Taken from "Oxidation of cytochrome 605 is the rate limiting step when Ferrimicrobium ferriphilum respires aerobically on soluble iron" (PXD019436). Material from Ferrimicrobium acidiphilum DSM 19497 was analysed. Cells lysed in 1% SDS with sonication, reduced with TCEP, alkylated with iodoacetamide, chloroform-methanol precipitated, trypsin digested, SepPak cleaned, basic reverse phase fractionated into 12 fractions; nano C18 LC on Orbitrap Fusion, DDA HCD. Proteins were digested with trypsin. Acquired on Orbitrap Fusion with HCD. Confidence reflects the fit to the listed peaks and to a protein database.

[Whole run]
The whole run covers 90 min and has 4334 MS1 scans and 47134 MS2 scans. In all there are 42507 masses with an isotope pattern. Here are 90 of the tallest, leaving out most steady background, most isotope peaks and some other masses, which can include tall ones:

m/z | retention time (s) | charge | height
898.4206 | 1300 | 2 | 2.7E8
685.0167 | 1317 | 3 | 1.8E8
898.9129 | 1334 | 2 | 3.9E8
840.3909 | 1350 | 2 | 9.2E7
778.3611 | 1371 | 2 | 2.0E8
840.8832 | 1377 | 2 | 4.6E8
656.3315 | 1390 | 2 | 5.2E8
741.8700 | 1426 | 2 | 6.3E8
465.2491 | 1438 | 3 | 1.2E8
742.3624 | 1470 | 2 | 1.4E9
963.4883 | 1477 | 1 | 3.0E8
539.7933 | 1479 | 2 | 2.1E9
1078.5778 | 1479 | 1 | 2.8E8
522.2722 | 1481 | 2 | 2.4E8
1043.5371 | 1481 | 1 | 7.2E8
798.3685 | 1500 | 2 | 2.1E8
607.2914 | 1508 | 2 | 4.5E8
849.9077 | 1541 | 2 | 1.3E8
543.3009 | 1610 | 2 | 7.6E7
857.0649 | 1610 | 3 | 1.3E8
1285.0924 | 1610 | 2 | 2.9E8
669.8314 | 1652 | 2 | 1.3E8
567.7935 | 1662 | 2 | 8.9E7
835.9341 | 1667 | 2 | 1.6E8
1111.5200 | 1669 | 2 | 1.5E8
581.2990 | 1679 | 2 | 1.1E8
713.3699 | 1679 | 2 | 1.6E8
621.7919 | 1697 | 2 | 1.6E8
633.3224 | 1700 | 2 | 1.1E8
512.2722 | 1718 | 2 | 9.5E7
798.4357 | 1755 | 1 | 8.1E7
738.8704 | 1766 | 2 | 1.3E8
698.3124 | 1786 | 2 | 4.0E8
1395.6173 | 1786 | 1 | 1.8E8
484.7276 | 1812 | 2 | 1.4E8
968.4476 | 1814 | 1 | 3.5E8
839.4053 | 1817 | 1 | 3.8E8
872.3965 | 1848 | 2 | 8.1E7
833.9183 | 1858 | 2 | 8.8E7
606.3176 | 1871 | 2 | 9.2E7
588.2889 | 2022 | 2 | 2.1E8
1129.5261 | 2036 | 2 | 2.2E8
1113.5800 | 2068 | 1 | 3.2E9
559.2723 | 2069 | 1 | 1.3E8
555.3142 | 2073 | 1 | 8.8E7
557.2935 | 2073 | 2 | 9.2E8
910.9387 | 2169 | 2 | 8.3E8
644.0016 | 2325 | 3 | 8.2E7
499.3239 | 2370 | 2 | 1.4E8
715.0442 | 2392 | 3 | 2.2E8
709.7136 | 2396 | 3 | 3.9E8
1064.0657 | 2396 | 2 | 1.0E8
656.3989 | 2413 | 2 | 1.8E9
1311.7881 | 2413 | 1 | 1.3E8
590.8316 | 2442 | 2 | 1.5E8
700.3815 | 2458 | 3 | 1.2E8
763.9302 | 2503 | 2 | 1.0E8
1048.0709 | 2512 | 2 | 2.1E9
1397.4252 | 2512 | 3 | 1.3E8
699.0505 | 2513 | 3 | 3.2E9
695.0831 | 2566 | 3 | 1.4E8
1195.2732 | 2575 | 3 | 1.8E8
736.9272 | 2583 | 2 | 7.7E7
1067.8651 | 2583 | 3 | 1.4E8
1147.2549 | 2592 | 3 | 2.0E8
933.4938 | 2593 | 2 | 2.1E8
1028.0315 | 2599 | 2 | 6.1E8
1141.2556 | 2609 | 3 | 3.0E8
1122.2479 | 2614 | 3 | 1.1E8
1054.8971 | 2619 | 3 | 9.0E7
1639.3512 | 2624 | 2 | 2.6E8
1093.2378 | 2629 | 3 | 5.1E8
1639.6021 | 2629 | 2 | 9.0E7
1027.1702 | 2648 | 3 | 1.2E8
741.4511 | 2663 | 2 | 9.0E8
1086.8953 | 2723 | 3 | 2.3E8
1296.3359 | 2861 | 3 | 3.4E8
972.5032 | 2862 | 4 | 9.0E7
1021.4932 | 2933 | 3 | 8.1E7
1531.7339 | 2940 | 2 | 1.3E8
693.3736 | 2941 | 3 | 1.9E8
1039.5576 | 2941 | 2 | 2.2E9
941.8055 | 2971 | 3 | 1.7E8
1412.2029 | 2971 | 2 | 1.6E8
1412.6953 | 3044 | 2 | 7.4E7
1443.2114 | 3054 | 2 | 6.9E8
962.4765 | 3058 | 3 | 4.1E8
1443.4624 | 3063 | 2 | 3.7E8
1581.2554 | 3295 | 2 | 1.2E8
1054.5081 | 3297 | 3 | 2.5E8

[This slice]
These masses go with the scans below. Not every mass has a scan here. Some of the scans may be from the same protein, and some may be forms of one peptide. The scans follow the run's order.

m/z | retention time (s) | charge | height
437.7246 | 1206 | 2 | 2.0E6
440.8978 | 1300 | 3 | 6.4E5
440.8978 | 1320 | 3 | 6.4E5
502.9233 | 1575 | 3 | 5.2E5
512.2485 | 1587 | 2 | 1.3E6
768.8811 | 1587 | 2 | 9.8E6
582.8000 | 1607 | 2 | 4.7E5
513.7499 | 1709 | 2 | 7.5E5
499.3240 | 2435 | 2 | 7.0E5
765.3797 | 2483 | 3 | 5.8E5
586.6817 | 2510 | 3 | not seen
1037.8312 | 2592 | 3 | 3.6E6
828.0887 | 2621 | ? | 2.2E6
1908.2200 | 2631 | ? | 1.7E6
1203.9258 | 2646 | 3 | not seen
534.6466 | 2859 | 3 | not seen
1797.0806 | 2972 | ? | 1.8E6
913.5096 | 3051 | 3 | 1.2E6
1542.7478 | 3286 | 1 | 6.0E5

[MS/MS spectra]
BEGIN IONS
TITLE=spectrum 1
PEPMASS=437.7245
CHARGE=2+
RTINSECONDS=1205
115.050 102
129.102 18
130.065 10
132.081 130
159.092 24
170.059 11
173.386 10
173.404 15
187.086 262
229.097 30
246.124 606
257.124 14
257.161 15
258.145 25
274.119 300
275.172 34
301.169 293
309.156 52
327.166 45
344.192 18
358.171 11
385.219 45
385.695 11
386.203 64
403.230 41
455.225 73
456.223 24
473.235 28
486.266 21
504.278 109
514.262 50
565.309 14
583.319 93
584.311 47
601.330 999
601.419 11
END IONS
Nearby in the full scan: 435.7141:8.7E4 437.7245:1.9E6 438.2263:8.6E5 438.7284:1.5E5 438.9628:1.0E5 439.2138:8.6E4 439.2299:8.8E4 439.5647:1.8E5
Candidates, best first:
* SWPTQQK	very strong
What each peak is:
mz,ion
129.102,y1-H2O+
159.092,immonium W
246.124,a2+
257.124,internal QQ
257.161,y2-H2O+
258.145,y2-NH3+
274.119,b2+
275.172,y2+
301.169,y5++
309.156,internal PTQ-H2O
327.166,internal PTQ
358.171,internal TQQ
385.219,y3-H2O+
385.695,y6-NH3++
386.203,y3-NH3+
403.230,y3+
455.225,internal PTQQ
486.266,y4-H2O+
504.278,y4+
583.319,y5-H2O+
601.330,y5+

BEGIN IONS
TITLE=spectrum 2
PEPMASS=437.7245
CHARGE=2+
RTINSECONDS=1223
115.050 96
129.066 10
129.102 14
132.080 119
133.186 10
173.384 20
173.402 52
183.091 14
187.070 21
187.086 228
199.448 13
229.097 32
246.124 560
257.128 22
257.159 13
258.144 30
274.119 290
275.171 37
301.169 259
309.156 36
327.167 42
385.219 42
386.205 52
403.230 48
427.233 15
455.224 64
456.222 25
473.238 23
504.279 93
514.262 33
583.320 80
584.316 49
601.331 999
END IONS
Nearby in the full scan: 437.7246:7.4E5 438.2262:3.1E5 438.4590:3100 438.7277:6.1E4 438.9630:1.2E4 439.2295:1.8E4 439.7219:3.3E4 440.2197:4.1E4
Same precursor as scan 1 and at about the same time. The peaks in common include scan 1's b2+, y2+, y3+, y4+, y5+ and y5++.
Candidates, best first:
* SWPTQQK	very strong
What each peak is:
mz,ion
129.102,y1-H2O+
246.124,a2+
257.159,y2-H2O+
258.144,y2-NH3+
274.119,b2+
275.171,y2+
301.169,y5++
309.156,internal PTQ-H2O
327.167,internal PTQ
385.219,y3-H2O+
386.205,y3-NH3+
403.230,y3+
455.224,internal PTQQ
504.279,y4+
583.320,y5-H2O+
601.331,y5+

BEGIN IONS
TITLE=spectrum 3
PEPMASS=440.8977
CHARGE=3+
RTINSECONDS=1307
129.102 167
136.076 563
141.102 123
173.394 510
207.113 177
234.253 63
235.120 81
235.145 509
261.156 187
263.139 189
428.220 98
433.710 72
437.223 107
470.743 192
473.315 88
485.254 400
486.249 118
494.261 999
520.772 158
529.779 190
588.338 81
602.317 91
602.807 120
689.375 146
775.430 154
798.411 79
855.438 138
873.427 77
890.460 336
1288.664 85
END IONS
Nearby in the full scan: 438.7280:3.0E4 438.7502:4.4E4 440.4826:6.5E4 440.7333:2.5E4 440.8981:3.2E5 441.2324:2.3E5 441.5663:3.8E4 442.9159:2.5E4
Candidates, best first:
* VYAPNSTDVINK	very strong
What each peak is:
mz,ion
129.102,y1-H2O+
136.076,immonium Y
235.145,a2+
261.156,y2+
263.139,b2+
437.223,y8-NH3++
473.315,y4+
485.254,y9-H2O++
494.261,y9++
520.772,y10-H2O++
529.779,y10++
588.338,y5+
873.427,y8-NH3+
890.460,y8+

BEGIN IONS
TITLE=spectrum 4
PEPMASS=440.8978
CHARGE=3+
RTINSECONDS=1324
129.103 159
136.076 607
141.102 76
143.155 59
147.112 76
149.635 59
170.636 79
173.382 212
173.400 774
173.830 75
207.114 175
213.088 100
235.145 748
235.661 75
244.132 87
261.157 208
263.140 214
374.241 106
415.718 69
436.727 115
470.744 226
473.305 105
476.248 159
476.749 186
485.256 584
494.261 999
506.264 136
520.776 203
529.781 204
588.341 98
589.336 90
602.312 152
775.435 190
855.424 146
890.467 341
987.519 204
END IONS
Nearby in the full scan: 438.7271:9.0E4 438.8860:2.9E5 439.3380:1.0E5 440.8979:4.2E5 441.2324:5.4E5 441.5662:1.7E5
The same precursor as scan 3 and at about the same time. The peaks in common include that scan's b2+, y2+, y4+, y5+, y8+, y9++ and y10++.
Candidates, best first:
* VYAPNSTDVINK	very strong
What each peak is:
mz,ion
129.103,y1-H2O+
136.076,immonium Y
147.112,y1+
235.145,a2+
244.132,y2-NH3+
261.157,y2+
263.140,b2+
374.241,y3+
436.727,y8-H2O++
473.305,y4+
485.256,y9-H2O++
494.261,y9++
520.776,y10-H2O++
529.781,y10++
588.341,y5+
602.312,y11-H2O++
890.467,y8+
987.519,y9+

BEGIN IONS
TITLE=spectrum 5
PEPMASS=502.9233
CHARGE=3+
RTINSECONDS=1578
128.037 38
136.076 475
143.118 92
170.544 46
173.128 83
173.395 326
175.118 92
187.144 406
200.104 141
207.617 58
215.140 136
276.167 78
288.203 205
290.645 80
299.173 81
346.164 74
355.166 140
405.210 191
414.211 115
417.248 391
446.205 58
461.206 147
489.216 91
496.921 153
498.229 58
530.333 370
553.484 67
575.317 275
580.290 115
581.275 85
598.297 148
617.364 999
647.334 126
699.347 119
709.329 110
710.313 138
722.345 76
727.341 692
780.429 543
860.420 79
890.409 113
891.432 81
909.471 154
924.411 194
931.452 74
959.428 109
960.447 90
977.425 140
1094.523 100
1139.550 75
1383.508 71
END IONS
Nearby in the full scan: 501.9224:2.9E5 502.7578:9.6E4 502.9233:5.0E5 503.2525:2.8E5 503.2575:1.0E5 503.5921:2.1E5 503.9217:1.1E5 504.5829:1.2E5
Candidates, best first:
* QRQ[+0.9840]PSEYSIQ[+0.9840]LR	moderate
* Q[+0.9840]RQPSEYSIQ[+0.9840]LR	very weak
What each peak is for the leading candidate:
mz,ion
136.076,immonium Y
175.118,y1+
288.203,y2+
290.645,b5-H2O++
355.166,b6-H2O++
414.211,b3+
417.248,y3+
489.216,b8++
496.921,precursor-H2O+++
530.333,y4+
580.290,b5-H2O+
581.275,b5-NH3+
598.297,b5+
617.364,y5+
699.347,a6+
709.329,b6-H2O+
710.313,b6-NH3+
727.341,b6+
780.429,y6+
890.409,b7+
909.471,y7+
959.428,b8-H2O+
977.425,b8+

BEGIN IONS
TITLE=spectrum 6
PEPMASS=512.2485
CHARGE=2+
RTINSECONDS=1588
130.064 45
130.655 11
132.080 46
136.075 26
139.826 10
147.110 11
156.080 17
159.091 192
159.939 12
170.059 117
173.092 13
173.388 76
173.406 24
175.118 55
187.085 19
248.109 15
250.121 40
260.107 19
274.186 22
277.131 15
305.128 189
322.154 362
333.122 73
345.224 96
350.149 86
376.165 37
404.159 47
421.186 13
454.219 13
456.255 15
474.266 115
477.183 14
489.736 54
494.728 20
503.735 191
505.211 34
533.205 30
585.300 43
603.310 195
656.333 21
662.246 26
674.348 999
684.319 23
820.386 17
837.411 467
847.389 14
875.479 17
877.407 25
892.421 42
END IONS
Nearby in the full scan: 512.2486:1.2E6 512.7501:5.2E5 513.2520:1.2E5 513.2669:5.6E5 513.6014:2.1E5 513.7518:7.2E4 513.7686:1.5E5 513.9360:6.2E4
Candidates, best first:
* WYAEEAVR	very strong
What each peak is:
mz,ion
136.075,immonium Y
159.091,immonium W
175.118,y1+
274.186,y2+
322.154,a2+
345.224,y3+
350.149,b2+
421.186,b3+
456.255,y4-H2O+
474.266,y4+
503.735,precursor-NH3++
585.300,y5-H2O+
603.310,y5+
656.333,y6-H2O+
674.348,y6+
820.386,y7-NH3+
837.411,y7+

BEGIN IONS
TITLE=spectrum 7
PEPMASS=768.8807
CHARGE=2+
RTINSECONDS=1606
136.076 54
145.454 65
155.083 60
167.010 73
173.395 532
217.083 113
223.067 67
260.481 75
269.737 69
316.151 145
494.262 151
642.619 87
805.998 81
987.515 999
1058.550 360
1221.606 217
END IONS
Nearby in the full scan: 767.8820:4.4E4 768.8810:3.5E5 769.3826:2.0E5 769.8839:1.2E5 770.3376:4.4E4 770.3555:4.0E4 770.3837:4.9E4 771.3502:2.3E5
Candidates, best first:
* TDVYAPNSTDVINK	strong
What each peak is:
mz,ion
136.076,immonium Y
217.083,b2+
316.151,b3+
494.262,y9++
987.515,y9+
1058.550,y10+
1221.606,y11+

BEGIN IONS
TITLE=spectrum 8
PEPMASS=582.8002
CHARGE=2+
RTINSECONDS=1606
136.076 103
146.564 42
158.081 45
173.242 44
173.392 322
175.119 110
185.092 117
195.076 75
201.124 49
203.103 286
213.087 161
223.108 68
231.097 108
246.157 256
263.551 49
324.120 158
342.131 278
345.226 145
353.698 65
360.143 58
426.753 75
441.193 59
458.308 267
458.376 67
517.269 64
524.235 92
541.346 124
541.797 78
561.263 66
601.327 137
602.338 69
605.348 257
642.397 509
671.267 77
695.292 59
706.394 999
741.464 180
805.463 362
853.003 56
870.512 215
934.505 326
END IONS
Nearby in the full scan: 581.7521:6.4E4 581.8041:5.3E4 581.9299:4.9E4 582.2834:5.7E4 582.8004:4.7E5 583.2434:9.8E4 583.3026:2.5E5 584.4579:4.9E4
Candidates, best first:
* ETEVTM[+15.9949]LVAR	very strong
What each peak is:
mz,ion
175.119,y1+
201.124,internal VT
203.103,a2+
213.087,b2-H2O+
231.097,b2+
246.157,y2+
342.131,b3-H2O+
345.226,y3+
353.698,y6++
360.143,b3+
458.308,y4+
541.346,y5-CH4SO+
605.348,y5+
642.397,y6-CH4SO+
706.394,y6+
741.464,y7-CH4SO+
805.463,y7+
870.512,y8-CH4SO+
934.505,y8+

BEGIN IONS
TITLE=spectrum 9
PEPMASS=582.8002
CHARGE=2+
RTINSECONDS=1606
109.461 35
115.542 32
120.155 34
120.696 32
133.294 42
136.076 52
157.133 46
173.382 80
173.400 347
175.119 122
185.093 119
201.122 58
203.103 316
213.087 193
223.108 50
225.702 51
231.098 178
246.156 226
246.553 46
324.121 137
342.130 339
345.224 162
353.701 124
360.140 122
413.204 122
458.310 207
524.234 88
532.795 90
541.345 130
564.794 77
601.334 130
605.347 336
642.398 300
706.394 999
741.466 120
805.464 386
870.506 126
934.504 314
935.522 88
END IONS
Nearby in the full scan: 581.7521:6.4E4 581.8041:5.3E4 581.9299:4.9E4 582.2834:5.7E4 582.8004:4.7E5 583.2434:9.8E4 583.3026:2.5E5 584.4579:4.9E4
The same precursor as scan 8 and at about the same time. Recurring here: scan 8's y2+, y3+, y4+, y5+, y6+, y6++, y7+ and y8+.
Candidates, best first:
* ETEVTM[+15.9949]LVAR	very strong
What each peak is:
mz,ion
175.119,y1+
201.122,internal VT
203.103,a2+
213.087,b2-H2O+
231.098,b2+
246.156,y2+
342.130,b3-H2O+
345.224,y3+
353.701,y6++
360.140,b3+
458.310,y4+
541.345,y5-CH4SO+
605.347,y5+
642.398,y6-CH4SO+
706.394,y6+
741.466,y7-CH4SO+
805.464,y7+
870.506,y8-CH4SO+
934.504,y8+

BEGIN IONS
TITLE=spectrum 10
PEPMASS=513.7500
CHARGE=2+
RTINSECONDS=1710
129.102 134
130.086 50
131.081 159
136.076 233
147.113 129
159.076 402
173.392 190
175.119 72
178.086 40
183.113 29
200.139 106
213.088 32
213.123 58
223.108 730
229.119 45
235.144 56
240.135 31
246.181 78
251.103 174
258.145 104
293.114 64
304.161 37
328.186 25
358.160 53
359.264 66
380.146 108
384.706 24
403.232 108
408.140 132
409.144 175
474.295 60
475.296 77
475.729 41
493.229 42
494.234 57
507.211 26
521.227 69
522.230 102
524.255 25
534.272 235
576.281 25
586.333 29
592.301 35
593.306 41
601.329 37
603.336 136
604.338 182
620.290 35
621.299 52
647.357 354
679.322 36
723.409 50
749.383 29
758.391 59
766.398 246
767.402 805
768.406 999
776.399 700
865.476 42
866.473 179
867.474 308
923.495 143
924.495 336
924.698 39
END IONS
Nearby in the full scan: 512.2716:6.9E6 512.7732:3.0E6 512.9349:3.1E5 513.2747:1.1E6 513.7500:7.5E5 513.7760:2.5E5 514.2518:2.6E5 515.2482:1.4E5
Candidates, best first:
* SYELMVER	very strong
What each peak is:
mz,ion
136.076,immonium Y
175.119,y1+
223.108,a2+
251.103,b2+
304.161,y2+
380.146,b3+
403.232,y3+
493.229,b4+
534.272,y4+
647.357,y5+
758.391,y6-H2O+
776.399,y6+
Looks chimeric with: TGVYEDLVK, 2+, precursor 512.27. Ions: y1+ 147.113, b2+ 159.076, y2+ 246.181, b3+ 258.145, y3+ 359.264, y4+ 474.295, y5+ 603.336, y6+ 766.398

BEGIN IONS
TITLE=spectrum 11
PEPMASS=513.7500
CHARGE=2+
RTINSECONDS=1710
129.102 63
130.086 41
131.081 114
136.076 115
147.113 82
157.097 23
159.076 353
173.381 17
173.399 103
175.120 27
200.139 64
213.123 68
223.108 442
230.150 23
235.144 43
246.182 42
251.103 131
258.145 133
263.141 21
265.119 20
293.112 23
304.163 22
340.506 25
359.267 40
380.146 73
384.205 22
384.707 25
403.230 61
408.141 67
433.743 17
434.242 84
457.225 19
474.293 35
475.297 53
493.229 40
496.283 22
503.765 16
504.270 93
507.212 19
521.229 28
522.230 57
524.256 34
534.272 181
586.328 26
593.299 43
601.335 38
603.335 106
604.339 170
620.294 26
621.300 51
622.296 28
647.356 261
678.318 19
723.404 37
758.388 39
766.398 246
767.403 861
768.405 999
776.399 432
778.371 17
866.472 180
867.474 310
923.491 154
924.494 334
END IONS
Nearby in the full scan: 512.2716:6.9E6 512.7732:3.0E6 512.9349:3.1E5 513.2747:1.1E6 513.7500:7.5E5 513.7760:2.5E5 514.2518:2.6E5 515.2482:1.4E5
Same precursor as scan 10 and at about the same time. Recurring here: that scan's b3+, b4+, y1+, y2+, y3+, y4+, y5+ and y6+.
Candidates, best first:
* SYELMVER	very strong
What each peak is:
mz,ion
136.076,immonium Y
175.120,y1+
223.108,a2+
251.103,b2+
304.163,y2+
380.146,b3+
403.230,y3+
493.229,b4+
534.272,y4+
647.356,y5+
758.388,y6-H2O+
776.399,y6+
Looks chimeric with: TGVYEDLVK, 2+, precursor 512.27. Ions: y1+ 147.113, b2+ 159.076, y2+ 246.182, b3+ 258.145, y3+ 359.267, y4+ 474.293, y5+ 603.335, y6+ 766.398

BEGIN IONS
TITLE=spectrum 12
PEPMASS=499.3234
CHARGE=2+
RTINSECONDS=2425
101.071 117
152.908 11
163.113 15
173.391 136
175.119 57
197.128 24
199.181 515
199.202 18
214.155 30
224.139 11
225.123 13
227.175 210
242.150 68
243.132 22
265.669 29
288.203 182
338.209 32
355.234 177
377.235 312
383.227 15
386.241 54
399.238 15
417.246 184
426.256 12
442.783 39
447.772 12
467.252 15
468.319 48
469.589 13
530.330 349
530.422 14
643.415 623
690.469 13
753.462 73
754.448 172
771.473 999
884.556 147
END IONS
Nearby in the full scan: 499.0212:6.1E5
Candidates, best first:
* LLQLLELR	very strong
What each peak is:
mz,ion
101.071,immonium Q
175.119,y1+
199.181,a2+
214.155,internal LQ-CO
225.123,internal LE-H2O
227.175,b2+
242.150,internal LQ
243.132,internal LE
265.669,y4++
288.203,y2+
338.209,b3-NH3+
355.234,b3+
377.235,y6-H2O++
386.241,y6++
399.238,y3-H2O+
417.246,y3+
442.783,y7++
468.319,b4+
530.330,y4+
643.415,y5+
753.462,y6-H2O+
754.448,y6-NH3+
771.473,y6+
884.556,y7+

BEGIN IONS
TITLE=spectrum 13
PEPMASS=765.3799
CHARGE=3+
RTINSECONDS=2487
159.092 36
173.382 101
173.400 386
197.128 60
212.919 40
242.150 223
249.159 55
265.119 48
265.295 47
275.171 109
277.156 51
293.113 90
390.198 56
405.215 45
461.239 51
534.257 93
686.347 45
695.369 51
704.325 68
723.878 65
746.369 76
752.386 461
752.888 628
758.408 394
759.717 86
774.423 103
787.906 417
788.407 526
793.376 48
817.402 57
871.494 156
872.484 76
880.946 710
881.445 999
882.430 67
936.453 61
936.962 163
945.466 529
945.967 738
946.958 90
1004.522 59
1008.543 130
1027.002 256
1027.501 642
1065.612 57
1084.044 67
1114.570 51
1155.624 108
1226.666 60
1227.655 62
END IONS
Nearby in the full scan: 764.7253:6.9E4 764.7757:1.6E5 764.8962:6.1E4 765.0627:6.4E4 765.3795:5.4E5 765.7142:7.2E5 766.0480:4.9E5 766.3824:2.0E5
Candidates, best first:
* GALYEWAGGYAFHLPTVADAGK	very strong
What each peak is:
mz,ion
159.092,immonium W
242.150,b3+
249.159,internal LY-CO
265.119,internal YE-CO
275.171,y3+
277.156,internal LY
293.113,internal YE
390.198,y4+
405.215,b4+
461.239,y5+
534.257,b5+
695.369,y13++
723.878,y14++
752.386,y15++
752.888,y15++ M+1
758.408,y8+
759.717,precursor-NH3+++
787.906,y16++
788.407,y16++ M+1
817.402,b15++
871.494,y9+
880.946,y17++
881.445,y17++ M+1
936.453,y18-H2O++
936.962,y18-NH3++
945.466,y18++
945.967,y18++ M+1
1008.543,y10+
1027.002,y19++
1155.624,y11+
1226.666,y12+

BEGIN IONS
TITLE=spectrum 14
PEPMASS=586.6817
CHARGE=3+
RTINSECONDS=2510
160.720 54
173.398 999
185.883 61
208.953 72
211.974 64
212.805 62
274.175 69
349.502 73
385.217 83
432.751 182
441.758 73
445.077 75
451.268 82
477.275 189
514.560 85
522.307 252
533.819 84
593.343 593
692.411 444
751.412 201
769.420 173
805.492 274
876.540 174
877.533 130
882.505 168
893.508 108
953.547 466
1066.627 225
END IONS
Candidates, best first:
* RTVEVPSIALVAAYLR	strong
What each peak is:
mz,ion
385.217,b7++
432.751,b8-H2O++
441.758,b8++
451.268,y3+
477.275,b9++
522.307,y4+
533.819,b10++
593.343,y5+
692.411,y6+
751.412,b7-H2O+
769.420,b7+
805.492,y7+
876.540,y8+
882.505,b8+
953.547,b9+
1066.627,b10+

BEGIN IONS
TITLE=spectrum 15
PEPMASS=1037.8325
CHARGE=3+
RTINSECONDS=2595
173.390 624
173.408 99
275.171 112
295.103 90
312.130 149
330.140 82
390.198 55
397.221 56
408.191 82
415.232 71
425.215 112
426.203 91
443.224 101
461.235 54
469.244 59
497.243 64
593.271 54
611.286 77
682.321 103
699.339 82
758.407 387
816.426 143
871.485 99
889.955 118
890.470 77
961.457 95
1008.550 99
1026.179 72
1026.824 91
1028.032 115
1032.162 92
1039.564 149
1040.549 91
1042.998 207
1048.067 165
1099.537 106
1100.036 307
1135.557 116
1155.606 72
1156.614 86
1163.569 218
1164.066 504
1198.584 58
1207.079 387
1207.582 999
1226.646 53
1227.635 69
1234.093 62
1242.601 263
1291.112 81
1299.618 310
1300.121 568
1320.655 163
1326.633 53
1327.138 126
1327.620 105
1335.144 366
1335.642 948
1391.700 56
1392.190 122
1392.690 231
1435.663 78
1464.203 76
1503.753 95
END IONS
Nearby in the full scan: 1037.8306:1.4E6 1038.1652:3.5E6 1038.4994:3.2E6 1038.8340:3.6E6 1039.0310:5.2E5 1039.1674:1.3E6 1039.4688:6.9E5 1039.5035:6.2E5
Relative to scan 13, this peptide measures about 817.36 Da heavier. Shared peaks include that scan's y3+, y4+, y5+, y8+, y9+, y10+, y11+ and y12+.
Candidates, best first:
* ANGSIANASGALYEW[+31.9898]AGGYAFHLPTVADAGK	strong
What each peak is:
mz,ion
275.171,y3+
312.130,b4-H2O+
330.140,b4+
390.198,y4+
415.232,a5+
425.215,b5-H2O+
426.203,b5-NH3+
443.224,b5+
461.235,y5+
497.243,b6-NH3+
611.286,b7-NH3+
682.321,b8-NH3+
699.339,b8+
758.407,y8+
871.485,y9+
961.457,y18++
1008.550,y10+
1032.162,precursor-NH3+++
1042.998,y19++
1099.537,y20++
1155.606,y11+
1156.614,y11+ M+1
1163.569,y22++
1164.066,y22++ M+1
1198.584,y23-NH3++
1207.079,y23++
1207.582,y23++ M+1
1226.646,y12+
1234.093,y24-NH3++
1242.601,y24++
1291.112,y25-NH3++
1299.618,y25++
1300.121,y25++ M+1
1326.633,y26-NH3++
1327.138,y26-NH3++ M+1
1335.144,y26++
1335.642,y26++ M+1
1391.700,y27++
1392.190,y27++ M+1
1392.690,y27++ M+2
1503.753,y15+

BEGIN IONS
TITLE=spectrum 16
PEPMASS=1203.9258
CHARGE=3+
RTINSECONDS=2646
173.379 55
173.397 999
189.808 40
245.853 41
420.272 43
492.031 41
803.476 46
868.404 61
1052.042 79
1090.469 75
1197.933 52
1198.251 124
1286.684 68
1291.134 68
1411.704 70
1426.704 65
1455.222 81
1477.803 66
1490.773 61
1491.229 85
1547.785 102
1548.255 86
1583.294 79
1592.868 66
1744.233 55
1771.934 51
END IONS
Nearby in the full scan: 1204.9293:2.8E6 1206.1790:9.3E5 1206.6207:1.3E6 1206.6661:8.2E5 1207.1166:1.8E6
Candidates, best first:
* AN[+0.9840]GSIANASGALYEWAGGYAFHLPTVADAGKIEASK selected as M+1	weak
* ANGSIAN[+0.9840]ASGALYEWAGGYAFHLPTVADAGKIEASK selected as M+1	very weak
* AN[+0.9840]GSIAN[+0.9840]ASGALYEWAGGYAFHLPTVADAGKIEASK	very weak
What each peak is for the leading candidate:
mz,ion
803.476,y8+
1052.042,y21++
1197.933,precursor-NH3+++
1286.684,y13+
1291.134,y24++
1411.704,y27++
1455.222,y28++
1490.773,y29++
1547.785,y30++
1583.294,y31++

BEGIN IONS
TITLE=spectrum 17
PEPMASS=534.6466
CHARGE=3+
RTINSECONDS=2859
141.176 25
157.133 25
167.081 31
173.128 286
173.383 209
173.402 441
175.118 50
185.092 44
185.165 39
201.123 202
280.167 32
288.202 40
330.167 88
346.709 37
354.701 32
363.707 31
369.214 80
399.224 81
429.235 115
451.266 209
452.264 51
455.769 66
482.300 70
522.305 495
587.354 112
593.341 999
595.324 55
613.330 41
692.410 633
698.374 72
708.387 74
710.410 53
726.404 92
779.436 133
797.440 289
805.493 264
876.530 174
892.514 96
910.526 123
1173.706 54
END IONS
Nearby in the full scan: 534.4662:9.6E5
Compared with scan 14, the neutral mass is about 156.11 Da lighter. The peaks in common include that scan's y3+, y4+, y5+, y6+, y7+ and y8+. Shifted by that mass: scan 14's b8+ to 726.404 (b7+ here), b9+ to 797.440 (b8+ here), b10+ to 910.526 (b9+ here).
Candidates, best first:
* TVEVPSIALVAAYLR	very strong
What each peak is:
mz,ion
167.081,internal PS-H2O
173.128,a2+
175.118,y1+
185.092,internal PS
201.123,b2+
288.202,y2+
330.167,b3+
346.709,y6++
369.214,internal PSIA
429.235,b4+
451.266,y3+
482.300,internal PSIAL
522.305,y4+
587.354,y11++
593.341,y5+
692.410,y6+
708.387,b7-H2O+
726.404,b7+
779.436,b8-H2O+
797.440,b8+
805.493,y7+
876.530,y8+
892.514,b9-H2O+
910.526,b9+
1173.706,y11+

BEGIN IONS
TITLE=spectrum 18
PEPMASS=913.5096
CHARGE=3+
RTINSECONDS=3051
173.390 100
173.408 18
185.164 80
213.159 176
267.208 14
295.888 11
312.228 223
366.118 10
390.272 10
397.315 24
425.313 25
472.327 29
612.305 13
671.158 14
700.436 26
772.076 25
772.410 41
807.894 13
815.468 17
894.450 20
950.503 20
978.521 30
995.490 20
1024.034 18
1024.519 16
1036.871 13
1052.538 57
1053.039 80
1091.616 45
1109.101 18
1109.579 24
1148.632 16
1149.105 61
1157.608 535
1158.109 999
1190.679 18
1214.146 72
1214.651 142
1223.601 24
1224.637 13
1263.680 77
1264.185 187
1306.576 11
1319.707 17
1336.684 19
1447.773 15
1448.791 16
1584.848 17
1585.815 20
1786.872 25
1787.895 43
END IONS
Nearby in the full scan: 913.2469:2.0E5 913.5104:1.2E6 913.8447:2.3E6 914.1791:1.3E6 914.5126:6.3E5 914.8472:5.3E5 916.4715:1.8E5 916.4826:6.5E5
Candidates, best first:
* VIVIPIGFISDHQEVLYDLDILAR	very strong
What each peak is:
mz,ion
185.164,a2+
213.159,b2+
312.228,b3+
397.315,a4+
425.313,b4+
472.327,y4+
700.436,y6+
815.468,y7+
950.503,y16++
978.521,y8+
1024.034,y17++
1052.538,y18++
1053.039,y18++ M+1
1091.616,y9+
1109.101,y19++
1149.105,y20-NH3++
1157.608,y20++
1158.109,y20++ M+1
1190.679,y10+
1214.146,y21++
1214.651,y21++ M+1
1263.680,y22++
1264.185,y22++ M+1
1319.707,y11+
1447.773,y12+
1584.848,y13+
1786.872,y15+

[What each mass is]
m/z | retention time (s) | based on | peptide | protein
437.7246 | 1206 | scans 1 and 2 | SWPTQQK | Uncharacterized protein (A0A0D8FVC6)
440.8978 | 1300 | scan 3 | VYAPNSTDVINK | Uncharacterized protein (A0A0D8FVC6)
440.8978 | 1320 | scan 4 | VYAPNSTDVINK | Uncharacterized protein (A0A0D8FVC6)
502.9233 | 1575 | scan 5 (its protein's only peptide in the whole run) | QRQ[+0.9840]PSEYSIQ[+0.9840]LR (site uncertain) | rpsD (rests on one peptide)
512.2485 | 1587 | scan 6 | WYAEEAVR | gabD1
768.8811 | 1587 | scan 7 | TDVYAPNSTDVINK | Uncharacterized protein (A0A0D8FVC6)
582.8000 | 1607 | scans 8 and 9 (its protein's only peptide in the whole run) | ETEVTM[+15.9949]LVAR | Uncharacterized protein (A0A0D8FQ51) (rests on one peptide)
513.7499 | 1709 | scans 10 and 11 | SYELMVER | gabD1
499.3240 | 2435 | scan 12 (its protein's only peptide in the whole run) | LLQLLELR | rpsD (rests on one peptide)
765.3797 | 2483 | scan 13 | GALYEWAGGYAFHLPTVADAGK | Uncharacterized protein (A0A0D8FVC6)
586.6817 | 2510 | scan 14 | RTVEVPSIALVAAYLR | yhaI
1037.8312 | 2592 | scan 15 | ANGSIANASGALYEW[+31.9898]AGGYAFHLPTVADAGK | Uncharacterized protein (A0A0D8FVC6)
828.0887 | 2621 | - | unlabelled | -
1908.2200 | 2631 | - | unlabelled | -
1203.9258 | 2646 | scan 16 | AN[+0.9840]GSIANASGALYEWAGGYAFHLPTVADAGKIEASK selected as M+1 (uncertain) | Uncharacterized protein (A0A0D8FVC6)
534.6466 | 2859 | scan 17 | TVEVPSIALVAAYLR | yhaI
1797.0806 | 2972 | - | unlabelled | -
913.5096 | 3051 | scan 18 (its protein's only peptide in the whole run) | VIVIPIGFISDHQEVLYDLDILAR | hemH (rests on one peptide)
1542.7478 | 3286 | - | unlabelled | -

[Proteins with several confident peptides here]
- Scans 1, 2, 3, 4, 7, 13, 15 and 16: 6 peptides of Uncharacterized protein (FEAC_09450, A0A0D8FVC6). These scans cover residues 160-173 and 639-681 of its 888 residues.
- Scans 5 and 12: 2 peptides of Small ribosomal subunit protein uS4 (rpsD, A0A0D8FYR5). These scans cover residues 48-59 and 93-100 of its 208 residues.
- Scans 6, 10 and 11: 2 peptides of Succinate-semialdehyde dehydrogenase [NADP(+)] GabD (gabD1, A0A0D8FW00). These scans cover residues 80-87 and 119-126 of its 485 residues.
- Scans 14 and 17: 2 peptides of Inner membrane protein YhaI (yhaI, A0A0D8FU62). These scans cover residues 35-50 of its 162 residues.